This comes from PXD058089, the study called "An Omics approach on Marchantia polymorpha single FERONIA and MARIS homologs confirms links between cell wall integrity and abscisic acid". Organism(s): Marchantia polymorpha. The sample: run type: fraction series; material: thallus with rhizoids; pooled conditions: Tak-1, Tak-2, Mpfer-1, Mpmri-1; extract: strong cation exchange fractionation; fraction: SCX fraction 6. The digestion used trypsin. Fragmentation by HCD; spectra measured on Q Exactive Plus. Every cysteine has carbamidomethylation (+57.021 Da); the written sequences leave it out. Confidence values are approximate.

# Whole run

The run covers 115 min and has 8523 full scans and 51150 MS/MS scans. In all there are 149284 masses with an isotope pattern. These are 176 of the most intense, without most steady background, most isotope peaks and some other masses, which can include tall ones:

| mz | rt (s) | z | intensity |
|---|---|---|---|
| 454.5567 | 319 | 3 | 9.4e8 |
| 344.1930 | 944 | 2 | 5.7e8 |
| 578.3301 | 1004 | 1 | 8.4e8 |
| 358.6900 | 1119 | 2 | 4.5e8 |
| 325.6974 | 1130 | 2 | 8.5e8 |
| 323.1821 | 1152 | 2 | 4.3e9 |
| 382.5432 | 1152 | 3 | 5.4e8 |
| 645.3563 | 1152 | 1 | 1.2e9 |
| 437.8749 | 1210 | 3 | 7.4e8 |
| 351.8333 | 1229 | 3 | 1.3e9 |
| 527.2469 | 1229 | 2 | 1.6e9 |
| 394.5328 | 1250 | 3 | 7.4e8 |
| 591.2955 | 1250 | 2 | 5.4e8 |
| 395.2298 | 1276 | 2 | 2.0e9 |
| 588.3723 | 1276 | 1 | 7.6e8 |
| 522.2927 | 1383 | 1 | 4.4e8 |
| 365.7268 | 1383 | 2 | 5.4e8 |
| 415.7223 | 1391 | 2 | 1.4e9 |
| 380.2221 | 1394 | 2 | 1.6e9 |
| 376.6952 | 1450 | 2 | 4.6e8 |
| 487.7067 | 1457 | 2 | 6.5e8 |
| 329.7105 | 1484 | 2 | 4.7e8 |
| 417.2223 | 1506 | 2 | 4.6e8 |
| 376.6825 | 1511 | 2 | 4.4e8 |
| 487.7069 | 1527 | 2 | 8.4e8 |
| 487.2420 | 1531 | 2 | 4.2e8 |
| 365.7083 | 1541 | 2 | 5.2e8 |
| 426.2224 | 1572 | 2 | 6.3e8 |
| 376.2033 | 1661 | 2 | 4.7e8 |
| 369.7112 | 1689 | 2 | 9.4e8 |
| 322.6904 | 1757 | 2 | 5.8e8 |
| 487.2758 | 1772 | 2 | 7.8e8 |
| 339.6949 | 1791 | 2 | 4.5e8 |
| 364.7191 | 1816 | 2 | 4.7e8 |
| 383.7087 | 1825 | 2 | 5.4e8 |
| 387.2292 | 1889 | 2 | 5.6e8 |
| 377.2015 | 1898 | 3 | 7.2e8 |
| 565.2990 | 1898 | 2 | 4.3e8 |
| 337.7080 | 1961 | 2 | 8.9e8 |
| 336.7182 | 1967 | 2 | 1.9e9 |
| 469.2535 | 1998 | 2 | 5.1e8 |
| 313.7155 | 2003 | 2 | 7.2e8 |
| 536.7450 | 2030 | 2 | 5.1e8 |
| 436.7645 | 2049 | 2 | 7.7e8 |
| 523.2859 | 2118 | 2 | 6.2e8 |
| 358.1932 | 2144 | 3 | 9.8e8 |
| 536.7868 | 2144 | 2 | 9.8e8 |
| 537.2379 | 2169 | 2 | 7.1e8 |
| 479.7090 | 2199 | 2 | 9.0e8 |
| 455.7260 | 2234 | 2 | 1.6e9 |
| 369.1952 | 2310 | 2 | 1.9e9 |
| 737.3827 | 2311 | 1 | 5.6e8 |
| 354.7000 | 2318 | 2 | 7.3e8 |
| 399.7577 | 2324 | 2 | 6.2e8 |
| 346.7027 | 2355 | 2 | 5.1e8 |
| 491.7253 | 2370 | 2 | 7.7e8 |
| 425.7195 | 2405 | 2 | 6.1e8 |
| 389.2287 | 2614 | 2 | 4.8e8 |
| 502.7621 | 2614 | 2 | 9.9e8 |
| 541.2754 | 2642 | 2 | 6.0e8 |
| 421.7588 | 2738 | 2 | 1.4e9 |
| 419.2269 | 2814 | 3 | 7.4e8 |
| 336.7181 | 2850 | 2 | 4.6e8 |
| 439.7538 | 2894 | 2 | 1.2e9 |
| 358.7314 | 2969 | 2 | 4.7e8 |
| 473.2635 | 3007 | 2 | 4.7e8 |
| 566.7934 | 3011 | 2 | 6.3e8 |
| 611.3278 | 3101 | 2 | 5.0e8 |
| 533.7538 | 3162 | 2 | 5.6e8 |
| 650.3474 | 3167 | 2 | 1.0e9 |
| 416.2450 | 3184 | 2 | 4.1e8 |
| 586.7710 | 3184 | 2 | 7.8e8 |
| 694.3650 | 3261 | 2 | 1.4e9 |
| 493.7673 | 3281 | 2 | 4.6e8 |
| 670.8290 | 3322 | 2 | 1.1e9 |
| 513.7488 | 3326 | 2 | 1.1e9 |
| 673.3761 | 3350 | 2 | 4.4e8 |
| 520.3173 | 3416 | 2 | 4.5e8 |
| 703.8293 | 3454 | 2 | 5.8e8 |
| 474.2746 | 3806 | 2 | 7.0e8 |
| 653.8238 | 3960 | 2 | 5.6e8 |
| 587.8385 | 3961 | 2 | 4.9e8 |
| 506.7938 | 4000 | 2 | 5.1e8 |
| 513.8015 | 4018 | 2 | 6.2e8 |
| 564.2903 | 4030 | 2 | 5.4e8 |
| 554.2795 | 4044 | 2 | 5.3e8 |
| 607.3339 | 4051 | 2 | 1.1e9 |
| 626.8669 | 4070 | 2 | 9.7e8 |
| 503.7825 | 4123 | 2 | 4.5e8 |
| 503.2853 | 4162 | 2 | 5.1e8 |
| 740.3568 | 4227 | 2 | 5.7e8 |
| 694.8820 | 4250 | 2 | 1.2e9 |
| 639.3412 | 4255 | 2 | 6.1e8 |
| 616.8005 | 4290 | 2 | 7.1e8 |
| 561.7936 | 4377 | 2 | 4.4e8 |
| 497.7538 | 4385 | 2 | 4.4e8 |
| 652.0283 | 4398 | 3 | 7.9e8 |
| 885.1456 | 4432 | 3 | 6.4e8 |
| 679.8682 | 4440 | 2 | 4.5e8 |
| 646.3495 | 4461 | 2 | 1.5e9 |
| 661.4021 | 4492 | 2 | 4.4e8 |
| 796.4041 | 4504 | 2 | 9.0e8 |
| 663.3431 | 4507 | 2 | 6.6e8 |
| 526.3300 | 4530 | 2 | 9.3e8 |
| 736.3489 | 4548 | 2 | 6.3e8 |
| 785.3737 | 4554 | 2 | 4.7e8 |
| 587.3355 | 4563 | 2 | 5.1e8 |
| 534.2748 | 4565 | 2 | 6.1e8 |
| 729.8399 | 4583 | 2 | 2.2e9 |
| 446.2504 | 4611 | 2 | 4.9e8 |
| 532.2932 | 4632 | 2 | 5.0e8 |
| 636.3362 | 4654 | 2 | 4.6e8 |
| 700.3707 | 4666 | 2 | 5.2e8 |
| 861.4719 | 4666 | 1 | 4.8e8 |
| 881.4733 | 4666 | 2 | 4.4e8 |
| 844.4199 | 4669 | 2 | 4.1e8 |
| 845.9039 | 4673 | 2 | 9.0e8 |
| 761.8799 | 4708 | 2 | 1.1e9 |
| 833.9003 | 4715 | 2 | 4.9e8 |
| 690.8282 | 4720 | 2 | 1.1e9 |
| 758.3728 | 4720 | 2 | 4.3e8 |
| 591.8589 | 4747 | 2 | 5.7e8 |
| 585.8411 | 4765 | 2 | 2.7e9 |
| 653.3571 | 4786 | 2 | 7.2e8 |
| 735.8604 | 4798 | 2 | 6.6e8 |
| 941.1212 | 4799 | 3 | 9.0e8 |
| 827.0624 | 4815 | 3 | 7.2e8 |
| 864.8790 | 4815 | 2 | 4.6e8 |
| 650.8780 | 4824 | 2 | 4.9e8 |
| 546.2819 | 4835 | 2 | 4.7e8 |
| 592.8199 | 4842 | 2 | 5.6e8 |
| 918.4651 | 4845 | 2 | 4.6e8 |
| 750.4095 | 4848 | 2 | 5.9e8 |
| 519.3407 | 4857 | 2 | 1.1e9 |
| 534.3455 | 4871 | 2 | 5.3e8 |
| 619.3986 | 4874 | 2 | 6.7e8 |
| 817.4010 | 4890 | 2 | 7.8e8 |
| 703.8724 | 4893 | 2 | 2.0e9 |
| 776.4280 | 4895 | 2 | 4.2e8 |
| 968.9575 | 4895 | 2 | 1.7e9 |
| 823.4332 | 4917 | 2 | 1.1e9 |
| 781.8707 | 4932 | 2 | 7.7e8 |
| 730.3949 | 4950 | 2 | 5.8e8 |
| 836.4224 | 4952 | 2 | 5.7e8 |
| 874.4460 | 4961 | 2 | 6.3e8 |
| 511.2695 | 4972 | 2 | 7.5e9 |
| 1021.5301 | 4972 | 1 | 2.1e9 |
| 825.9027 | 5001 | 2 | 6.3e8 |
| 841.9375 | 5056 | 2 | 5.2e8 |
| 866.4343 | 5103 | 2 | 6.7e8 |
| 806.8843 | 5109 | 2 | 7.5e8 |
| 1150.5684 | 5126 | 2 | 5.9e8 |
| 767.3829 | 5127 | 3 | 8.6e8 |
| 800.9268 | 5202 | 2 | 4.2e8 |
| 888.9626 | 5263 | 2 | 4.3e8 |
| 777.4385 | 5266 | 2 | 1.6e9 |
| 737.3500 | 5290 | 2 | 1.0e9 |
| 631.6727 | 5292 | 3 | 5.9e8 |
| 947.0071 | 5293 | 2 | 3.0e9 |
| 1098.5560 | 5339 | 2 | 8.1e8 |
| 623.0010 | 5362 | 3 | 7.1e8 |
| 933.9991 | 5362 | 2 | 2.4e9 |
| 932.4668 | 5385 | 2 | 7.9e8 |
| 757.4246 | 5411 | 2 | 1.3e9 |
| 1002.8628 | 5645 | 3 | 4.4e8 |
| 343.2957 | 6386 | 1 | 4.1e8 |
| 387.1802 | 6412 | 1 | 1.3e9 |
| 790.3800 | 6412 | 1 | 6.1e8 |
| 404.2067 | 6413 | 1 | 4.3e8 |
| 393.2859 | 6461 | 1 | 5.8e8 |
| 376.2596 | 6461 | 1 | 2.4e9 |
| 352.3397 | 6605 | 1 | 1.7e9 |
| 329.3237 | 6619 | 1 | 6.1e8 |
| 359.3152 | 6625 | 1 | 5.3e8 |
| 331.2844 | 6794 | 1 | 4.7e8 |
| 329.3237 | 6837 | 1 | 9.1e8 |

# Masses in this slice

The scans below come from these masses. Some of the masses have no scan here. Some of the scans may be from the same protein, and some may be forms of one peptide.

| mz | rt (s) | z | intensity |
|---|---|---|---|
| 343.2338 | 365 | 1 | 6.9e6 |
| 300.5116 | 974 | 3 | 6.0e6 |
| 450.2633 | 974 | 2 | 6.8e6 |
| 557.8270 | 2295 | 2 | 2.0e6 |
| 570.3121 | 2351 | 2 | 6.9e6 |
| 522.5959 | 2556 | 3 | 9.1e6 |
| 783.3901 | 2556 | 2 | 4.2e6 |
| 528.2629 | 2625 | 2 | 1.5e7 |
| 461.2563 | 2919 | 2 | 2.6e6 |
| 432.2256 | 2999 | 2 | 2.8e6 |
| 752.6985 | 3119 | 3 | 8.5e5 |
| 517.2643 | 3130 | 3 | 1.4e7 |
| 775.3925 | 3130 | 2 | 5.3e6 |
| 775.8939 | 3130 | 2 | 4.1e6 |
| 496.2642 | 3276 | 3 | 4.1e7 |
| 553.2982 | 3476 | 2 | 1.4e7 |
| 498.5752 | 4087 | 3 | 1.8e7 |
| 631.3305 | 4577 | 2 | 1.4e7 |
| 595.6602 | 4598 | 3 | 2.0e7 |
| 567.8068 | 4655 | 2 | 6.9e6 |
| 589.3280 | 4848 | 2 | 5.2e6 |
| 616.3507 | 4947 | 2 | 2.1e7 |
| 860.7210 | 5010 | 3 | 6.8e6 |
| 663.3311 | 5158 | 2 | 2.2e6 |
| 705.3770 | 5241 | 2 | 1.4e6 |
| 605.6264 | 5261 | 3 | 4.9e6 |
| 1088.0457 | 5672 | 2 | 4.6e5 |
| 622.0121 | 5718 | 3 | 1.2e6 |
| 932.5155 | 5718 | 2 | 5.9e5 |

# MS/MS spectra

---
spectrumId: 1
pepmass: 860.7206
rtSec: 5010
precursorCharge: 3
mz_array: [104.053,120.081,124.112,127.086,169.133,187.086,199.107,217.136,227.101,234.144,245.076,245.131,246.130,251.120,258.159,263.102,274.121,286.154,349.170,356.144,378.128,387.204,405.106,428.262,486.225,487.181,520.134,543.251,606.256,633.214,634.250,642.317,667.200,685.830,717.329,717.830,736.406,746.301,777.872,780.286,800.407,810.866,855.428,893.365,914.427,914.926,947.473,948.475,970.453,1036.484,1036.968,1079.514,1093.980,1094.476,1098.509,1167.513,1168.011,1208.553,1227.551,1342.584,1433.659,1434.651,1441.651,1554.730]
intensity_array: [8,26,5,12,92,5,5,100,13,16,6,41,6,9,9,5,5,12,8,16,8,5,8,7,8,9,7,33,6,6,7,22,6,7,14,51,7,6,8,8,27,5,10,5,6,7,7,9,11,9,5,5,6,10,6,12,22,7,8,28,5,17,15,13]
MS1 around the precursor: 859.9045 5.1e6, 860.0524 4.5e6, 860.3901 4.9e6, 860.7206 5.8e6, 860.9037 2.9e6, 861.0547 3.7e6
Peak labels:
104.053	immonium M
120.081	immonium F
217.136	a2
234.144	y2
245.076	int. DE
245.131	b2
263.102	int. FD
274.121	int. CI
349.170	y3
378.128	int. FDD
387.204	int. CIL
405.106	int. DEC
486.225	y4
520.134	int. DDEC
543.251	y5
642.317	y6
777.872	y14^2+
855.428	y8
914.427	y16^2+
914.926	y16^2+ 13C
970.453	y9
1093.980	y19^2+
1094.476	y19^2+ 13C
1098.509	y10
1167.513	y20^2+
1168.011	y20^2+ 13C
1227.551	y11
1342.584	y12
1441.651	y13
1554.730	y14
Likeliest peptide: LMFDDECILVDEQDNVVGHDSK selected as M+2 (very high, 99%)

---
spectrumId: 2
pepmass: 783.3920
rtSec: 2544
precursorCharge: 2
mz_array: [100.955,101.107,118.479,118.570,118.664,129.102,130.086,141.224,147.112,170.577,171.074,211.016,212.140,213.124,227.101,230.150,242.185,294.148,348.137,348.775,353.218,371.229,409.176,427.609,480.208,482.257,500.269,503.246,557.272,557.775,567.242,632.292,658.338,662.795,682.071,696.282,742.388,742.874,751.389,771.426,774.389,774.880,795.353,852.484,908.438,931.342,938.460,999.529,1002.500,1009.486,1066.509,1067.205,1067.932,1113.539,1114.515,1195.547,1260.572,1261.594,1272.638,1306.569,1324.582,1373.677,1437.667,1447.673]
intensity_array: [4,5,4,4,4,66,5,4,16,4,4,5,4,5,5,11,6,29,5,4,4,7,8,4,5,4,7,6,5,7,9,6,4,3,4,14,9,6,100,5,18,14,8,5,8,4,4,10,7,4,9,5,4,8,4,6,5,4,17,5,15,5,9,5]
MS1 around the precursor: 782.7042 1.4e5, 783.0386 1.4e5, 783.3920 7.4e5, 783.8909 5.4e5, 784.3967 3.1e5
Peak labels:
101.107	a1
129.102	y1-H2O
130.086	y1-NH3
147.112	y1
230.150	y2-CH4SO
242.185	b2
294.148	y2
353.218	b3-H2O
371.229	b3
409.176	y3
480.208	y4
482.257	b4-H2O
500.269	b4
503.246	y5-CH4SO
567.242	y5
658.338	b6
662.795	y12^2+
696.282	y6
751.389	parent-CH4SO^2+
771.426	b7
774.389	parent-H2O^2+
774.880	parent-NH3^2+
795.353	y7
852.484	b8-H2O
908.438	y8
999.529	b9
1002.500	y10-CH4SO
1009.486	y9
1066.509	y10
1195.547	y11
1272.638	b12
1306.569	y12-H2O
1324.582	y12
1373.677	y13-CH4SO
1437.667	y13
Likeliest peptide: KLEEGTLVESADM(+15.99)K (very high, 99%)

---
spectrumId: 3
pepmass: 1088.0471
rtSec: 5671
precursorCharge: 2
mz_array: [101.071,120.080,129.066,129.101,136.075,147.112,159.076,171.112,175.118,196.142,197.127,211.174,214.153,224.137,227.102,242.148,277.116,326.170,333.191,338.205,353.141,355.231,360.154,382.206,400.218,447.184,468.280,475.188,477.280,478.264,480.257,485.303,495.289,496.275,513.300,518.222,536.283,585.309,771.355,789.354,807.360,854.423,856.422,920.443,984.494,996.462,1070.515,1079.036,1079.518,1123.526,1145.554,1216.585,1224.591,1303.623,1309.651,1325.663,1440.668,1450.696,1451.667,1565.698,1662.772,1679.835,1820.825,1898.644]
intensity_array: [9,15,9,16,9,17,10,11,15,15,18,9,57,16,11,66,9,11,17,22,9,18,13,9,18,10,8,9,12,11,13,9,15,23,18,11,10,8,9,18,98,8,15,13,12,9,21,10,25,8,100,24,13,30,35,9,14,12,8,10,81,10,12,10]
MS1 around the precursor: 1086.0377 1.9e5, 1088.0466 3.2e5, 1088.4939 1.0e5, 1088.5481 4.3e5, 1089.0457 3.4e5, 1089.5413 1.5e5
Peak labels:
101.071	a1
120.080	immonium F
129.101	y1-H2O
147.112	y1
159.076	int. GT
171.112	int. LG
214.153	a2
224.137	b2-H2O
242.148	b2
326.170	int. LPD
333.191	y2
338.205	b3-NH3
355.231	b3
360.154	int. PDF
447.184	int. PDFS
480.257	y3
485.303	a5
495.289	b5-H2O
496.275	b5-NH3
513.300	b5
518.222	int. PDFSA
789.354	y6-H2O
807.360	y6
854.423	b8-H2O
920.443	y7
1079.036	parent-H2O^2+
1079.518	parent-NH3^2+
1145.554	y9
1216.585	y10
1303.623	y11
1450.696	y12
1565.698	y13
1662.772	y14
1820.825	y16
Likeliest peptide: QILGTPDFSAPQLPDDFWK (very high, 99%)

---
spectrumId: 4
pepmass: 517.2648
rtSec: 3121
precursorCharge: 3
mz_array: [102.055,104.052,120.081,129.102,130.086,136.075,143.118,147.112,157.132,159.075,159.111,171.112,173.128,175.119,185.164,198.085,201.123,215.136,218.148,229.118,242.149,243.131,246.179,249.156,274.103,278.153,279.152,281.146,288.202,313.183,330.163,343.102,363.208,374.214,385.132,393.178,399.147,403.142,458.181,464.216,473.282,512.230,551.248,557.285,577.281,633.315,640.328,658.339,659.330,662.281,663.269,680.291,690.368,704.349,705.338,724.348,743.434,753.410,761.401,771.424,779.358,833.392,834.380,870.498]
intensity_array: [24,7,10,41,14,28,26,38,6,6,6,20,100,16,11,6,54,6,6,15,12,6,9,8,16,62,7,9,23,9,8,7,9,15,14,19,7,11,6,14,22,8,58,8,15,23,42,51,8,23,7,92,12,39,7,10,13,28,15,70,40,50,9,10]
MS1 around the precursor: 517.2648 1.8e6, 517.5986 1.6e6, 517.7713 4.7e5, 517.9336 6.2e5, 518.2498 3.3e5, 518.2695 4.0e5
Compared with scan 2, this peptide measures about 16.00 Da lighter. Recurring here: that scan's b6, b7 and y1. Shifted by that mass: scan 2's y2 to 278.153, y3 to 393.178, y4 to 464.216, y5 to 551.248, y6 to 680.291.
Peak labels:
102.055	immonium E
104.052	immonium M
129.102	y1-H2O
130.086	y1-NH3
147.112	y1
159.075	int. GT
201.123	int. VE-CO
215.136	int. TL
229.118	int. VE
243.131	int. LE
274.103	int. SAD
278.153	y2
279.152	b5^2+
393.178	y3
403.142	int. ESAD
464.216	y4
551.248	y5
640.328	b6-H2O
658.339	b6
662.281	y6-H2O
663.269	y6-NH3
680.291	y6
753.410	b7-H2O
771.424	b7
779.358	y7
870.498	b8
Likeliest peptide: KLEEGTLVESADMK (very high, 99%)

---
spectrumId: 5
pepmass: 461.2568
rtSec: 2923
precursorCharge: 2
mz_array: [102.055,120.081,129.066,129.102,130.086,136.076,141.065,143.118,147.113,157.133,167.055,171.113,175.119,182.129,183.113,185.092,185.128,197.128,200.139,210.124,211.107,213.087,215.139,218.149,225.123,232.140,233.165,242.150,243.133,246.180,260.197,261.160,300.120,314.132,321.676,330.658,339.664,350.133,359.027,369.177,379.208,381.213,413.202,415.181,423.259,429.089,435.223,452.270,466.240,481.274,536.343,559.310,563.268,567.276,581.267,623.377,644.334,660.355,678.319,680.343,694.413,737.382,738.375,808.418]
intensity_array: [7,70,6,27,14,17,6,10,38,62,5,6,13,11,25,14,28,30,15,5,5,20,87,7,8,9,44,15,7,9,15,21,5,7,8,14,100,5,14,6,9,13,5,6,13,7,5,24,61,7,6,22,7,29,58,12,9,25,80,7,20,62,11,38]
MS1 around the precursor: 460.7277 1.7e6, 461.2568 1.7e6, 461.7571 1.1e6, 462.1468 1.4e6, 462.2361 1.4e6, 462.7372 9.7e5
Peak labels:
102.055	immonium E
129.102	y1-H2O
130.086	y1-NH3
136.076	immonium Y
147.113	y1
157.133	a2
185.128	b2
200.139	y2-H2O
218.149	y2
242.150	b3
350.133	int. GEY
381.213	y3
567.276	y5
737.382	y7
808.418	y8
Likeliest peptide: LAGLGEYAK (very high, 99%)
Likely also present: ELPDSFGR/2 at m/z 460.73, with y1 175.119, y2 232.140, b2 243.133, y3 379.208, y4 466.240, y5 581.267, y6 678.319

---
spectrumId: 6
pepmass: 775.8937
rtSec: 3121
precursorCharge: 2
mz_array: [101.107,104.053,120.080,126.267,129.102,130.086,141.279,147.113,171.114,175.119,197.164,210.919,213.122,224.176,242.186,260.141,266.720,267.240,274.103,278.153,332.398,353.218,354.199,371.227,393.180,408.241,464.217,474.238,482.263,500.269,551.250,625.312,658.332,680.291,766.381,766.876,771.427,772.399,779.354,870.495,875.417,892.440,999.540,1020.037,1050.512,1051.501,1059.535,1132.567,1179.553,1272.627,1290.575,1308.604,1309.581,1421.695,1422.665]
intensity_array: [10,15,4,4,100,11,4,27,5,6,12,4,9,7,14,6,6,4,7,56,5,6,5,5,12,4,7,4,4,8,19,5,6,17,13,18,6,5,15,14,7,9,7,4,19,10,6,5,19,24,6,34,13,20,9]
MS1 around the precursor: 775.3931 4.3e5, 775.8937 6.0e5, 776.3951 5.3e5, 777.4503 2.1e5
Peak labels:
101.107	a1
104.053	immonium M
129.102	y1-H2O
130.086	y1-NH3
147.113	y1
224.176	b2-H2O
242.186	b2
260.141	y2-H2O
274.103	int. SAD
278.153	y2
353.218	b3-H2O
354.199	b3-NH3
371.227	b3
393.180	y3
464.217	y4
482.263	b4-H2O
500.269	b4
551.250	y5
658.332	b6
680.291	y6
766.381	parent-H2O^2+
766.876	parent-NH3^2+
771.427	b7
779.354	y7
870.495	b8
875.417	y8-NH3
892.440	y8
999.540	b9
1050.512	y10
1179.553	y11
1272.627	b12
1290.575	y12-H2O
1308.604	y12
1421.695	y13
Likeliest peptide: KLEEGTLVESADMK selected as M+1 (very high, 99%)

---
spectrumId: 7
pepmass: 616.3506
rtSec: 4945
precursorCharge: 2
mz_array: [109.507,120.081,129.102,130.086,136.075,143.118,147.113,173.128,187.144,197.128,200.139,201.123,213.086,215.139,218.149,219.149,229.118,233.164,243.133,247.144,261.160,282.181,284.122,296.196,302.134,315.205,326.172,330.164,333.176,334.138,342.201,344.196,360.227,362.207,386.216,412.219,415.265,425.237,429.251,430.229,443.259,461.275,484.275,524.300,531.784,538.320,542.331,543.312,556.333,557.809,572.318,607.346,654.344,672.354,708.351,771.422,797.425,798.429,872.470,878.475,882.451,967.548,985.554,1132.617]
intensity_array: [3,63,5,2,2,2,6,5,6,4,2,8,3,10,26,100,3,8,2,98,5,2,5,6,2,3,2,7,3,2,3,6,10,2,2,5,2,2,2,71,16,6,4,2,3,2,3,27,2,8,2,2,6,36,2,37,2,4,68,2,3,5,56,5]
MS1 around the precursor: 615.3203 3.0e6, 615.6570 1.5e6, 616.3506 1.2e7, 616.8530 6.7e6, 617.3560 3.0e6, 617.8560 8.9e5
Peak labels:
120.081	immonium F
129.102	y1-H2O
130.086	y1-NH3
147.113	y1
187.144	int. LT-CO
197.128	int. LT-H2O
200.139	y2-H2O
201.123	y2-NH3
213.086	int. PD
215.139	int. LT
218.149	y2
219.149	a2
229.118	int. VE
233.164	int. FL-CO
243.133	int. EL
247.144	b2
261.160	int. FL
284.122	int. PDA
326.172	int. LPD
330.164	int. TVE
333.176	y3
342.201	int. VEL
344.196	int. FLT-H2O
360.227	b3
362.207	int. FLT
386.216	y7^2+
412.219	y4-H2O
430.229	y4
461.275	b4
484.275	y9-H2O^2+
542.331	b5-H2O
543.312	y5
557.809	y10-H2O^2+
607.346	parent-H2O^2+
654.344	y6-H2O
672.354	y6
771.422	y7
872.470	y8
967.548	y9-H2O
985.554	y9
1132.617	y10
Likeliest peptide: VFLTVELPDAK (very high, 99%)

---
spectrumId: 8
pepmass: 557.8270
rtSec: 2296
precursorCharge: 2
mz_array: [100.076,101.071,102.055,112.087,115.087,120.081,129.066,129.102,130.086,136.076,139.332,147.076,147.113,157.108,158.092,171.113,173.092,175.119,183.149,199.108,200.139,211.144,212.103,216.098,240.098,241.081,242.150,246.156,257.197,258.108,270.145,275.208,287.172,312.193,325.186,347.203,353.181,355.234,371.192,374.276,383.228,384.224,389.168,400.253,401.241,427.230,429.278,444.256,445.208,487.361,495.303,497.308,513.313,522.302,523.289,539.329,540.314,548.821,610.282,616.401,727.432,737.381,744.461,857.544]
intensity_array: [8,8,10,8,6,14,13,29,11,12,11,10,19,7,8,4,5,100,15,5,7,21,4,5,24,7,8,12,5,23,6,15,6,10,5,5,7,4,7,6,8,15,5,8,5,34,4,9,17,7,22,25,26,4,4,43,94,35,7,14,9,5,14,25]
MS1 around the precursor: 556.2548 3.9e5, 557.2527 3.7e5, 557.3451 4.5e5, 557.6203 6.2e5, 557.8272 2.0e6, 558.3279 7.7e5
Peak labels:
101.071	immonium Q
102.055	a1
129.102	y1-H2O
130.086	y1-NH3
147.113	y1
240.098	b2-H2O
241.081	b2-NH3
257.197	y2-H2O
258.108	b2
275.208	y2
353.181	b3-H2O
371.192	b3
374.276	y3
429.278	y7^2+
487.361	y4
548.821	parent-H2O^2+
610.282	b5-H2O
616.401	y5
727.432	y6-NH3
744.461	y6
857.544	y7
Likeliest peptide: EQLQELVKK (very high, 99%)

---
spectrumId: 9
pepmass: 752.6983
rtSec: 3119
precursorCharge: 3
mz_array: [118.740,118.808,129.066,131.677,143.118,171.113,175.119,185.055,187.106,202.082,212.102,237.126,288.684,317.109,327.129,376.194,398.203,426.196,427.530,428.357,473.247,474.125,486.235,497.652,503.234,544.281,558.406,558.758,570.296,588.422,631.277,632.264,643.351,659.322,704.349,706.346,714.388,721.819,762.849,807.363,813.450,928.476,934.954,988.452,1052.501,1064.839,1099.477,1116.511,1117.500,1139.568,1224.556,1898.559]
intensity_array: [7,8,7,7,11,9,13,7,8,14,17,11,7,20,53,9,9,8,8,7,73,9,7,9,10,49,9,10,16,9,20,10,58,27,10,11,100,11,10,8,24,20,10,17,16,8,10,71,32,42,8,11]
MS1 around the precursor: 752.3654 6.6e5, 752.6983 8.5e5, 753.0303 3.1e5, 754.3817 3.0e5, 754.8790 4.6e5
Peak labels:
143.118	int. VA-CO
171.113	int. VA
175.119	y1
185.055	b2-NH3
202.082	b2
212.102	int. PN
237.126	y5^2+
317.109	b3
327.129	int. PND
376.194	y4
426.196	int. PNDV
473.247	y5
486.235	int. PM(+15.99)IQ
544.281	y6
558.758	b10^2+
570.296	y12^2+
631.277	b6
643.351	y7
714.388	y8
721.819	b13^2+
762.849	b14-NH3^2+
813.450	y9
928.476	y10
988.452	b9
1099.477	b10-NH3
1116.511	b10
1139.568	y12
Likeliest peptide: SNDASRPM(+15.99)IQPNDVAVAPGSGR selected as M+1 (very high, 98%)

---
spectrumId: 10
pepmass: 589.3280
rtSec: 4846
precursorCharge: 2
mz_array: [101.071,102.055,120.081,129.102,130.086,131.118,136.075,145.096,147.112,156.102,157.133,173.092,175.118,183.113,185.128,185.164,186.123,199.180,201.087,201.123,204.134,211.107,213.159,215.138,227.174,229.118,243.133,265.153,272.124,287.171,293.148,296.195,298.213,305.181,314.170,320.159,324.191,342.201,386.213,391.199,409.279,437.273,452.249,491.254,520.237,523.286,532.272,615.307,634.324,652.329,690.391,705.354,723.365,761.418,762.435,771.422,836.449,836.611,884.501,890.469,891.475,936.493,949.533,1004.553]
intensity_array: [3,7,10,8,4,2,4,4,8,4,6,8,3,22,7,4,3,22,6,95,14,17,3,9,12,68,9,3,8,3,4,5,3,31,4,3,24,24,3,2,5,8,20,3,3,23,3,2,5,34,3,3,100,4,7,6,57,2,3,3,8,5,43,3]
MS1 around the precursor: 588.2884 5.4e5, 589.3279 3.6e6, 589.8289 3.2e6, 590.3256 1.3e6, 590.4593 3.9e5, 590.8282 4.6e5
Peak labels:
102.055	a1
120.081	immonium F
129.102	y1-H2O
130.086	y1-NH3
147.112	y1
157.133	int. LA-CO
173.092	int. AE-CO
185.128	int. LA
185.164	int. VL-CO
186.123	y2-H2O
199.180	int. LL-CO
201.087	int. AE
201.123	a2
204.134	y2
211.107	b2-H2O
213.159	int. VL
227.174	int. LL
229.118	b2
272.124	int. AEA
287.171	y3-H2O
298.213	int. LLA
305.181	y3
314.170	int. LAE
320.159	int. AFT
324.191	b3-H2O
342.201	b3
437.273	b4-H2O
452.249	y4
523.286	y5
634.324	y6-H2O
652.329	y6
705.354	y7-H2O
723.365	y7
836.449	y8
949.533	y9
Likeliest peptide: EVLLAEAFTGK (very high, 99%)

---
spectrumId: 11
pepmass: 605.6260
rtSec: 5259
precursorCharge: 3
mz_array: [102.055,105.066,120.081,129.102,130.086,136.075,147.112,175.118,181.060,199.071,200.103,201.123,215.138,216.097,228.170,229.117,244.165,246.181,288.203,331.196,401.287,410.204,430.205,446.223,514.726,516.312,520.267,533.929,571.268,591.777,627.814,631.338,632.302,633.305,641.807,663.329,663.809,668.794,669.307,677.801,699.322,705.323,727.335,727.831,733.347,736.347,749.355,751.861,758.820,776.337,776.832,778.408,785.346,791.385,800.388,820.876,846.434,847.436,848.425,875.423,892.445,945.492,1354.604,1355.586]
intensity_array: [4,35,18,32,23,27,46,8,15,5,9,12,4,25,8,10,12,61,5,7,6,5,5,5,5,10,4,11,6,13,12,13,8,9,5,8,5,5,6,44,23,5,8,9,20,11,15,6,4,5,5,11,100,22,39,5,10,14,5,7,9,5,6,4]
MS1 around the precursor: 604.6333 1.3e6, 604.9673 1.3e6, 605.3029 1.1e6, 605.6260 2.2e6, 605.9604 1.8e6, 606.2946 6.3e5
Peak labels: nothing assigned
Likeliest peptide: unassigned
Some peaks fit a peptide that may have been co-isolated: AQVEEFYVITWDSPK/3 at m/z 604.63, with y1 147.112, b2 200.103, y2 244.165, y3 331.196, y4 446.223, y5 632.302, y6 733.347, y7 846.434

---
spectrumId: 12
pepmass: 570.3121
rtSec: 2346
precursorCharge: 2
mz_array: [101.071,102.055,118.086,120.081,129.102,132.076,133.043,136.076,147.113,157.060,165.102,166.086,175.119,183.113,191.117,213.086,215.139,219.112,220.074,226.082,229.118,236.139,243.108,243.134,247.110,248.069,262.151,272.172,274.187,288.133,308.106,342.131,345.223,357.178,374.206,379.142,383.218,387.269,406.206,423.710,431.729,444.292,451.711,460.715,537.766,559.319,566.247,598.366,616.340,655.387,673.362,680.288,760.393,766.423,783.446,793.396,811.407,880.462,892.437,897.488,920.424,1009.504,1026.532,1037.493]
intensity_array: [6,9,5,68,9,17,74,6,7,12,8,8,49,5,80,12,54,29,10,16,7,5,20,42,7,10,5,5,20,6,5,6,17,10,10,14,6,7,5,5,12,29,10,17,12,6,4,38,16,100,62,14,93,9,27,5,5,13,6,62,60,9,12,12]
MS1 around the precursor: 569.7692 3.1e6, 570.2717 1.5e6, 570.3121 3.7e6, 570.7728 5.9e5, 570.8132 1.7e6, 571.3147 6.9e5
Peak labels:
101.071	immonium Q
102.055	immonium E
175.119	y1
215.139	a2
243.134	b2
274.187	y2
357.178	b3
387.269	y3
598.366	y5
655.387	y6
766.423	y7-NH3
783.446	y7
880.462	y8-NH3
897.488	y8
1009.504	y9-NH3
1026.532	y9
Likeliest peptide: LENQGPNLVR (very high, 99%)

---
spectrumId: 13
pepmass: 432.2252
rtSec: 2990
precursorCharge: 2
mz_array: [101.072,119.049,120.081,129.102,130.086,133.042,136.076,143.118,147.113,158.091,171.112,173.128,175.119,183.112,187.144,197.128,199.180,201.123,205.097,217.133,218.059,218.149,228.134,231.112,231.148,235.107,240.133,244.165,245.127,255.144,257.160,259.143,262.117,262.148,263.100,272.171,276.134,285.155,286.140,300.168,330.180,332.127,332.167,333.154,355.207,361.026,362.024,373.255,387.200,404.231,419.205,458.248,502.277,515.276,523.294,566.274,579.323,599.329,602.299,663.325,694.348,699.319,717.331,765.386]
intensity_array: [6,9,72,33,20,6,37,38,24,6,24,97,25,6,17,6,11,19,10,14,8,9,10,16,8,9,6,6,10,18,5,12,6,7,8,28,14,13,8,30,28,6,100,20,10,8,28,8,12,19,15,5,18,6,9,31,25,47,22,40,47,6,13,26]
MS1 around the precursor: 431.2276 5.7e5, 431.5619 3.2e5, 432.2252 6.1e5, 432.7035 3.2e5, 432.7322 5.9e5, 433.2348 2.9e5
Peak labels:
120.081	immonium F
158.091	y1-NH3
173.128	a2
175.119	y1
183.112	b2-H2O
201.123	b2
255.144	y2-NH3
272.171	y2
300.168	y5-CH4SO^2+
332.167	y5^2+
355.207	y3-CH4SO
419.205	y3
502.277	y4-CH4SO
566.274	y4
599.329	y5-CH4SO
663.325	y5
Likeliest peptide: SIPFM(+15.99)PR (very high, 98%)

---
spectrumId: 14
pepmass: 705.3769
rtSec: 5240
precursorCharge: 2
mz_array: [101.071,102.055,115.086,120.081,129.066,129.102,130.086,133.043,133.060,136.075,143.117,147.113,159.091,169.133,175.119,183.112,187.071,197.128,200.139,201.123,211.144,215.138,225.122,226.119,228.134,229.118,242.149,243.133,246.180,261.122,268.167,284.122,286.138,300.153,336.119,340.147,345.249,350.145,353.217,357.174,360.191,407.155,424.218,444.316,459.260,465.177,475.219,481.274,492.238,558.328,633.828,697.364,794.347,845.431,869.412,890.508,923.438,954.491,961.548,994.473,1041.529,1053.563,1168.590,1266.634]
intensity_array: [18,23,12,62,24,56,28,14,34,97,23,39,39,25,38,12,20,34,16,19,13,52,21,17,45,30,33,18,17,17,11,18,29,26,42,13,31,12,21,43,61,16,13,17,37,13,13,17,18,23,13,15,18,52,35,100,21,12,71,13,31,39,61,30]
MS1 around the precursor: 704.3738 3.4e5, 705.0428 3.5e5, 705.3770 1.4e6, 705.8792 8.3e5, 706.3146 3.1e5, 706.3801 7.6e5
Peak labels:
101.071	a2
129.066	b2
129.102	y1-H2O
130.086	y1-NH3
136.075	immonium Y
147.113	y1
159.091	immonium W
242.149	b3
246.180	y2
286.138	int. GLD
345.249	y3
357.174	b4
360.191	int. PYV
444.316	y4
459.260	int. PYVV
465.177	int. DYW
558.328	int. PYVVV
890.508	y7
1053.563	y8
1168.590	y9
Likeliest peptide: AGLDYWPYVVVK (very high, 99%)

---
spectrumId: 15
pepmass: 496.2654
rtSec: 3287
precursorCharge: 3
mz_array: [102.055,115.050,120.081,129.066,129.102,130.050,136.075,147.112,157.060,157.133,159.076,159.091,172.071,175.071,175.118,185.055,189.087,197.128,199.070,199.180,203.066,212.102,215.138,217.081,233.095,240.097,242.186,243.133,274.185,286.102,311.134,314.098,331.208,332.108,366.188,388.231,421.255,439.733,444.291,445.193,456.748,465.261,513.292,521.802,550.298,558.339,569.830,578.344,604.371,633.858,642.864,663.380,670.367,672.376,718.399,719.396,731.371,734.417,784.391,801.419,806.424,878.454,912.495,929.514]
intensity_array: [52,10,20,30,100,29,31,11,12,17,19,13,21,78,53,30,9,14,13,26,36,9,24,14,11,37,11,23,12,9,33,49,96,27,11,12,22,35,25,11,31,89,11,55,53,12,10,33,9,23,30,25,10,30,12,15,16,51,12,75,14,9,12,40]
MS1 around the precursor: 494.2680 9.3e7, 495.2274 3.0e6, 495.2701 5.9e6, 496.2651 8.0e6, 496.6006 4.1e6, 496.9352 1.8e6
Peak labels:
102.055	immonium E
175.071	a2
175.118	y1
185.055	b2-H2O
189.087	int. SE-CO
199.070	int. SE-H2O
203.066	b2
215.138	int. EL-CO
217.081	int. SE
242.186	int. IK
243.133	int. EL
274.185	y2
314.098	b3-H2O
331.208	y3
332.108	b3
444.291	y4
445.193	b4
456.748	y8-NH3^2+
465.261	y8^2+
513.292	y9-NH3^2+
521.802	y9^2+
558.339	y5
569.830	y10-NH3^2+
578.344	y10^2+
633.858	y11-H2O^2+
642.864	y11^2+
672.376	y6
784.391	y7-NH3
801.419	y7
912.495	y8-NH3
929.514	y8
Likeliest peptide: DSELIKENNLGVR (very high, 99%)

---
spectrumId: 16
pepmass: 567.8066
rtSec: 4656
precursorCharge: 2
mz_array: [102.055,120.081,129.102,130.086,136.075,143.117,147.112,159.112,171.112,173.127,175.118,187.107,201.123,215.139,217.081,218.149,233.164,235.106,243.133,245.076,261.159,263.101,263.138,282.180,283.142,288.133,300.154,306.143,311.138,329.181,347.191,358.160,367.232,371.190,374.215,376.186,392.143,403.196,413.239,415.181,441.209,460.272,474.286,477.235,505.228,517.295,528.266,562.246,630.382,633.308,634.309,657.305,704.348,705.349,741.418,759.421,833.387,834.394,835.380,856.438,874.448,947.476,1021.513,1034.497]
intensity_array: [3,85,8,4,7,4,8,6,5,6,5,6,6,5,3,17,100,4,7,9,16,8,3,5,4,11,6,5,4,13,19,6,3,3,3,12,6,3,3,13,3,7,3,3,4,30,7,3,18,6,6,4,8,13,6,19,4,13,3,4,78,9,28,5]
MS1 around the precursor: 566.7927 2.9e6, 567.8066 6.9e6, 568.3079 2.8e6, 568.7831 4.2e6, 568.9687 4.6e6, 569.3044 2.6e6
Peak labels:
102.055	immonium E
120.081	immonium F
129.102	y1-H2O
130.086	y1-NH3
143.117	int. LG-CO
147.112	y1
171.112	int. LG
201.123	y2-NH3
215.139	int. EL-CO
217.081	int. DE-CO
218.149	y2
233.164	a2
235.106	int. FD-CO
243.133	int. EL
245.076	int. DE
261.159	b2
263.101	int. FD
300.154	int. ELG
329.181	y3-H2O
347.191	y3
358.160	int. DEL
371.190	int. GIEA
376.186	b3
392.143	int. FDE
413.239	int. ELGI
415.181	int. DELG
460.272	y4
477.235	a4
505.228	b4
517.295	y5
630.382	y6
741.418	y7-H2O
759.421	y7
856.438	y8-H2O
874.448	y8
1021.513	y9
Likeliest peptide: LFDELGIEAK (very high, 99%)
Likely also present: VSLEACVQAR/2 at m/z 566.79, with y1 175.118, b2 187.107, y3 374.215, y5 633.308, y6 704.348, y7 833.387

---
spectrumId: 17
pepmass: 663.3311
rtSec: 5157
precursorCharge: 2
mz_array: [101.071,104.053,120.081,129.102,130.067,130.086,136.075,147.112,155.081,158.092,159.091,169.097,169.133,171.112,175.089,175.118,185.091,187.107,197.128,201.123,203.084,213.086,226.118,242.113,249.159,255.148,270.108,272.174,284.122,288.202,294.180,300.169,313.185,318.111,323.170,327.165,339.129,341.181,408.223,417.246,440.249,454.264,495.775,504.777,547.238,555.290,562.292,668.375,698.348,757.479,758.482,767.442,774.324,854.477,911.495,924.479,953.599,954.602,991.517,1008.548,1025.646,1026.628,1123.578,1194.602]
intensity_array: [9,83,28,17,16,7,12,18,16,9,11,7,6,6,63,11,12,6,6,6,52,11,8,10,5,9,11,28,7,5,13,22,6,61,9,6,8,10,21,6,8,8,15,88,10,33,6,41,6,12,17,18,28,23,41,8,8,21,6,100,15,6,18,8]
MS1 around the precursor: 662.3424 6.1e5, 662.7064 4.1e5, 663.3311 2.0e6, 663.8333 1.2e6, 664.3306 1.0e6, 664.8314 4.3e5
Peak labels:
104.053	immonium M
120.081	immonium F
129.102	y1-H2O
130.086	y1-NH3
147.112	y1
155.081	int. PG
169.097	int. SV-H2O
175.089	a2
185.091	int. DP-CO
187.107	int. SV
203.084	b2
213.086	int. DP
242.113	int. PGS
270.108	int. DPG
284.122	int. ADP
294.180	y2
318.111	b3
341.181	int. PGSV
408.223	y3
454.264	int. PGSVL
495.775	y9-H2O^2+
504.777	y9^2+
555.290	y4
562.292	y10^2+
668.375	y5
767.442	y6
854.477	y7
911.495	y8
991.517	y9-NH3
1008.548	y9
1123.578	y10
1194.602	y11
Likeliest peptide: MADPGSVLFNFK (very high, 99%)

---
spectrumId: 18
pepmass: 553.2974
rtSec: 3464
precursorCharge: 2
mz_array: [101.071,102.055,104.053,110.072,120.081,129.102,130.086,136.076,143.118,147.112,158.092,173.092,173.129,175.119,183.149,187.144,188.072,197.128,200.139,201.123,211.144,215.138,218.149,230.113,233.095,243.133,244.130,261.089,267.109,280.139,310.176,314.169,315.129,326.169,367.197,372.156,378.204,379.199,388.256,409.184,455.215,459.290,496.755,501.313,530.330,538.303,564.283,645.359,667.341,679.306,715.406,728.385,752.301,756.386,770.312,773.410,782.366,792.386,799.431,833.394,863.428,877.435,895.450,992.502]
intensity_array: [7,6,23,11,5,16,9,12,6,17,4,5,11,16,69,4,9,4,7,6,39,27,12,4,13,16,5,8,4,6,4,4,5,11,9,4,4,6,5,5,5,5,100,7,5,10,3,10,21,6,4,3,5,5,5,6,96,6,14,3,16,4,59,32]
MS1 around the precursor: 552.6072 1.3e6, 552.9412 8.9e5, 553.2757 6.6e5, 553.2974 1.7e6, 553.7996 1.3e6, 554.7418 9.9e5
Peak labels:
102.055	immonium E
136.076	immonium Y
158.092	y1-NH3
175.119	y1
183.149	a2
211.144	b2
326.169	int. PID
455.215	int. PIDE
496.755	y8^2+
538.303	y4
667.341	y5
782.366	y6
877.435	y7-H2O
895.450	y7
992.502	y8
Likeliest peptide: IPIDETYVR (very high, 99%)

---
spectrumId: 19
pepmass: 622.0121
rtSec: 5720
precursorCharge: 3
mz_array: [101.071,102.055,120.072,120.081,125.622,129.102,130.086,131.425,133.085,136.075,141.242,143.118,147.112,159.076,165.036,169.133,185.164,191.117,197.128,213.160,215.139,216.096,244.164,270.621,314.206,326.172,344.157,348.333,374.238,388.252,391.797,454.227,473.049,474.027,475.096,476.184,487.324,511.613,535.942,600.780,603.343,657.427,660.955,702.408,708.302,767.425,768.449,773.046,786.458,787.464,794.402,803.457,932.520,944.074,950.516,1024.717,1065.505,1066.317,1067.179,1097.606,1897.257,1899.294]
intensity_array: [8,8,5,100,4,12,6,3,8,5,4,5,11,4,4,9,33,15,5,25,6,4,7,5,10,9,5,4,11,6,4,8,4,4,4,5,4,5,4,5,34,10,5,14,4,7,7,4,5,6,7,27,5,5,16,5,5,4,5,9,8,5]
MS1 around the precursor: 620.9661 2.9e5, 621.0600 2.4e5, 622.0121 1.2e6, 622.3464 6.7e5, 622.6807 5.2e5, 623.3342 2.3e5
Peak labels:
101.071	immonium Q
102.055	immonium E
120.081	immonium F
129.102	y1-H2O
130.086	y1-NH3
147.112	y1
169.133	int. PV-CO
185.164	a2
197.128	int. PV
213.160	b2
215.139	int. LT
216.096	int. SQ
314.206	b3
344.157	int. SQQ
388.252	y3
454.227	int. PVEQ
603.343	y5
702.408	y6
767.425	b7
803.457	y7
932.520	y8-H2O
950.516	y8
1097.606	y9
Likeliest peptide: VLTPVEQFFTVSQQLK (very high, 99%)

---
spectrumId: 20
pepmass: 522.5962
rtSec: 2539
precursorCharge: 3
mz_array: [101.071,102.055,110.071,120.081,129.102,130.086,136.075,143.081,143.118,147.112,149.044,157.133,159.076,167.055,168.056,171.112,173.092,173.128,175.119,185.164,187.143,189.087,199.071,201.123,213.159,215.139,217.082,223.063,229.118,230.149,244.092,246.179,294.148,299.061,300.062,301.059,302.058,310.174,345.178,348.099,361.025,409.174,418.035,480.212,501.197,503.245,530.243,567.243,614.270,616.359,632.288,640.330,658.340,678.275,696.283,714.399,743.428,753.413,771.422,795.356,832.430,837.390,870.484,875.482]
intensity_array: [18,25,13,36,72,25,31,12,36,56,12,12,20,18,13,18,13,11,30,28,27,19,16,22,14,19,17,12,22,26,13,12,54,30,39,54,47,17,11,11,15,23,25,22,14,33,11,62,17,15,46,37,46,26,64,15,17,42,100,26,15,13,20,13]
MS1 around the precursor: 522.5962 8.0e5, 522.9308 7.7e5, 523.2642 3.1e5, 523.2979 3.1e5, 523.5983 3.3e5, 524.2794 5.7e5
Same neutral mass as scan 2, in a different charge state and at about the same time. The peaks in common include scan 2's b7, y1, y2, y3, y4, y5, y6 and y7.
Peak labels:
102.055	immonium E
129.102	y1-H2O
130.086	y1-NH3
147.112	y1
230.149	y2-CH4SO
294.148	y2
345.178	y3-CH4SO
409.174	y3
480.212	y4
503.245	y5-CH4SO
567.243	y5
632.288	y6-CH4SO
640.330	b6-H2O
658.340	b6
678.275	y6-H2O
696.283	y6
743.428	a7
753.413	b7-H2O
771.422	b7
795.356	y7
870.484	b8
Likeliest peptide: KLEEGTLVESADM(+15.99)K (very high, 99%)

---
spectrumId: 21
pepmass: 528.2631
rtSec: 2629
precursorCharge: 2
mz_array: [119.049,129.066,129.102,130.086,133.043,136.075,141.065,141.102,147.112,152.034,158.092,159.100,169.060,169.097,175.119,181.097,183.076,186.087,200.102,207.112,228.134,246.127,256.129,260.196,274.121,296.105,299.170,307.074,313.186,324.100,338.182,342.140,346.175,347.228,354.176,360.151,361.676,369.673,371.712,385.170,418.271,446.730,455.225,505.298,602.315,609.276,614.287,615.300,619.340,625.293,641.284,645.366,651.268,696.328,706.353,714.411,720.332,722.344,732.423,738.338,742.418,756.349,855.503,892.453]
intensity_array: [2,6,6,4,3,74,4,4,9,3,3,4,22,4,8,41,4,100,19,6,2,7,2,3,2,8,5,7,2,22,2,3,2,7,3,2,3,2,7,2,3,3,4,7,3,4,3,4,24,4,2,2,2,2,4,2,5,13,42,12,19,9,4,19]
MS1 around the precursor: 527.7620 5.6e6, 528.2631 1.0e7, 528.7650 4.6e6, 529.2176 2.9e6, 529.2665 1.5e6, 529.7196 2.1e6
Peak labels:
129.102	y1-H2O
130.086	y1-NH3
133.043	immonium C(cam)
136.075	immonium Y
147.112	y1
260.196	y2
296.105	a2
324.100	b2
347.228	y3
360.151	int. NSAS
446.730	y8^2+
505.298	y5
602.315	y6-NH3
619.340	y6
714.411	y7-H2O
732.423	y7
892.453	y8
Likeliest peptide: YCINSASIK (very high, 99%)

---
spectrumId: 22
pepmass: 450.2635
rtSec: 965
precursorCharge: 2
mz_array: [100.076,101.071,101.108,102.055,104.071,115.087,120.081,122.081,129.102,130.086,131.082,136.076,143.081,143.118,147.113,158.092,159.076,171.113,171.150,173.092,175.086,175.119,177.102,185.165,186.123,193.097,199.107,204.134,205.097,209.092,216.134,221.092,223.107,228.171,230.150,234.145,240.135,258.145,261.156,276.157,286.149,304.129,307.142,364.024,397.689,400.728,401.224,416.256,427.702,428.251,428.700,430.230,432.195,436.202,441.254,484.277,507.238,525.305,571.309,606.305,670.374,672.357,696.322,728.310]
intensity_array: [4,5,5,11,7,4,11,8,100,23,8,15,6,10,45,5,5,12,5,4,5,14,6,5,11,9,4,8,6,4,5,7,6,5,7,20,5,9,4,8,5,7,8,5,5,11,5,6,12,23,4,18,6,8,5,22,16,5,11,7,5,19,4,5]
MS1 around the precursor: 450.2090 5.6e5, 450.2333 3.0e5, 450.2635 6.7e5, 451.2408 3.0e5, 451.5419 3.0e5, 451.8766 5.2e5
Peak labels:
101.108	immonium K
102.055	immonium E
129.102	y1-H2O
130.086	y1-NH3
147.113	y1
186.123	y2-H2O
204.134	y2
228.171	b2
400.728	y7^2+
430.230	y4
441.254	parent-H2O^2+
672.357	y6
Likeliest peptide: VKLEPEGK (high, 95%)

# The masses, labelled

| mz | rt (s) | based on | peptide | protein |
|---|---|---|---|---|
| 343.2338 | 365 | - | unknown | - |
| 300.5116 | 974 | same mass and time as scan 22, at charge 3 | VKLEPEGK | CS domain-containing protein (A0A176W571) |
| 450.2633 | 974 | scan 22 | VKLEPEGK | CS domain-containing protein (A0A176W571) |
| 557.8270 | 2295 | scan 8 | EQLQELVKK | isopentenyl-diphosphate Delta-isomerase (A0A176VQY4) |
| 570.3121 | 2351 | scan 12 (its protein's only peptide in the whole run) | LENQGPNLVR | Serine/threonine-protein phosphatase 2A activator (A0AAF6B0Y4) (rests on one peptide) |
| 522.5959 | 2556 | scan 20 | KLEEGTLVESADM(+15.99)K | isopentenyl-diphosphate Delta-isomerase (A0A176VQY4) |
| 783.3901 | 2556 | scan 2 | KLEEGTLVESADM(+15.99)K | isopentenyl-diphosphate Delta-isomerase (A0A176VQY4) |
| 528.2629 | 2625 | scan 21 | YCINSASIK | Peptide-methionine (R)-S-oxide reductase (A0AAF6BWN3) |
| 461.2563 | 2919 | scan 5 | LAGLGEYAK | tRNA/rRNA methyltransferase SpoU type domain-containing protein (A0AAF6BD98) |
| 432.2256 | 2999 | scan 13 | SIPFM(+15.99)PR | Peptide-methionine (R)-S-oxide reductase (A0AAF6BWN3) |
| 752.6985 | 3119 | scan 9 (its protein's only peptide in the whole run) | SNDASRPM(+15.99)IQPNDVAVAPGSGR selected as M+1 | SMP-30/Gluconolactonase/LRE-like region domain-containing protein (A0AAF6AU18) (rests on one peptide) |
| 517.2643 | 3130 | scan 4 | KLEEGTLVESADMK | isopentenyl-diphosphate Delta-isomerase (A0A176VQY4) |
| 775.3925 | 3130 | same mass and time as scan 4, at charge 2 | KLEEGTLVESADMK | isopentenyl-diphosphate Delta-isomerase (A0A176VQY4) |
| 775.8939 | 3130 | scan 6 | KLEEGTLVESADMK selected as M+1 | isopentenyl-diphosphate Delta-isomerase (A0A176VQY4) |
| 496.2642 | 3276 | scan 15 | DSELIKENNLGVR | isopentenyl-diphosphate Delta-isomerase (A0A176VQY4) |
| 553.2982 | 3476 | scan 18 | IPIDETYVR | tRNA/rRNA methyltransferase SpoU type domain-containing protein (A0AAF6BD98) |
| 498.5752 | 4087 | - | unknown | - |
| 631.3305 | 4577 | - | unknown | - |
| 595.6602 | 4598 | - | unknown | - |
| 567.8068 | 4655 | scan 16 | LFDELGIEAK | isopentenyl-diphosphate Delta-isomerase (A0A176VQY4) |
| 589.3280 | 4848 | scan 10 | EVLLAEAFTGK | Uncharacterized protein (A0AAF6B6J3) |
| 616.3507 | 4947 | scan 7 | VFLTVELPDAK | CS domain-containing protein (A0A176W571) |
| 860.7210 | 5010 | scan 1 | LMFDDECILVDEQDNVVGHDSK selected as M+2 | isopentenyl-diphosphate Delta-isomerase (A0A176VQY4) |
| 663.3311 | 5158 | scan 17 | MADPGSVLFNFK | Transcriptional regulatory protein (A0A176WE17) |
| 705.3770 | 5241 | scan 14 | AGLDYWPYVVVK | tRNA/rRNA methyltransferase SpoU type domain-containing protein (A0AAF6BD98) |
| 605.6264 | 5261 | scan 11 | unknown | - |
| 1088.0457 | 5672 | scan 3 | QILGTPDFSAPQLPDDFWK | Uncharacterized protein (A0AAF6B6J3) |
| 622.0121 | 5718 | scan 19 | VLTPVEQFFTVSQQLK | Transcriptional regulatory protein (A0A176WE17) |
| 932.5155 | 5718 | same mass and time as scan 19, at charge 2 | VLTPVEQFFTVSQQLK | Transcriptional regulatory protein (A0A176WE17) |

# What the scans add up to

- Scans 1, 2, 4, 6, 8, 15, 16 and 20: 5 peptides of isopentenyl-diphosphate Delta-isomerase (AXG93_745s1210, A0A176VQY4). These scans cover residues 124-145, 203-215, 222-231, 287-295 and 323-336 of its 341 residues.
- Scans 3 and 10: 2 peptides of Uncharacterized protein (Mp_4g05140, A0AAF6B6J3). These scans cover residues 99-117 and 885-895 of its 1420 residues.
- Scans 5, 14 and 18: 3 peptides of tRNA/rRNA methyltransferase SpoU type domain-containing protein (Mp_5g00030, A0AAF6BD98). These scans cover residues 106-114, 167-178 and 250-258 of its 305 residues.
- Scans 7 and 22: 2 peptides of CS domain-containing protein (AXG93_2515s1150, A0A176W571). These scans cover residues 17-27 and 31-38 of its 254 residues.
- Scans 13 and 21: 2 peptides of Peptide-methionine (R)-S-oxide reductase (Mp_7g06110, A0AAF6BWN3). These scans cover residues 178-184 and 211-219 of its 225 residues.
- Scans 17 and 19: 2 peptides of Transcriptional regulatory protein (AXG93_3233s1150, A0A176WE17). These scans cover residues 257-268 and 316-331 of its 383 residues.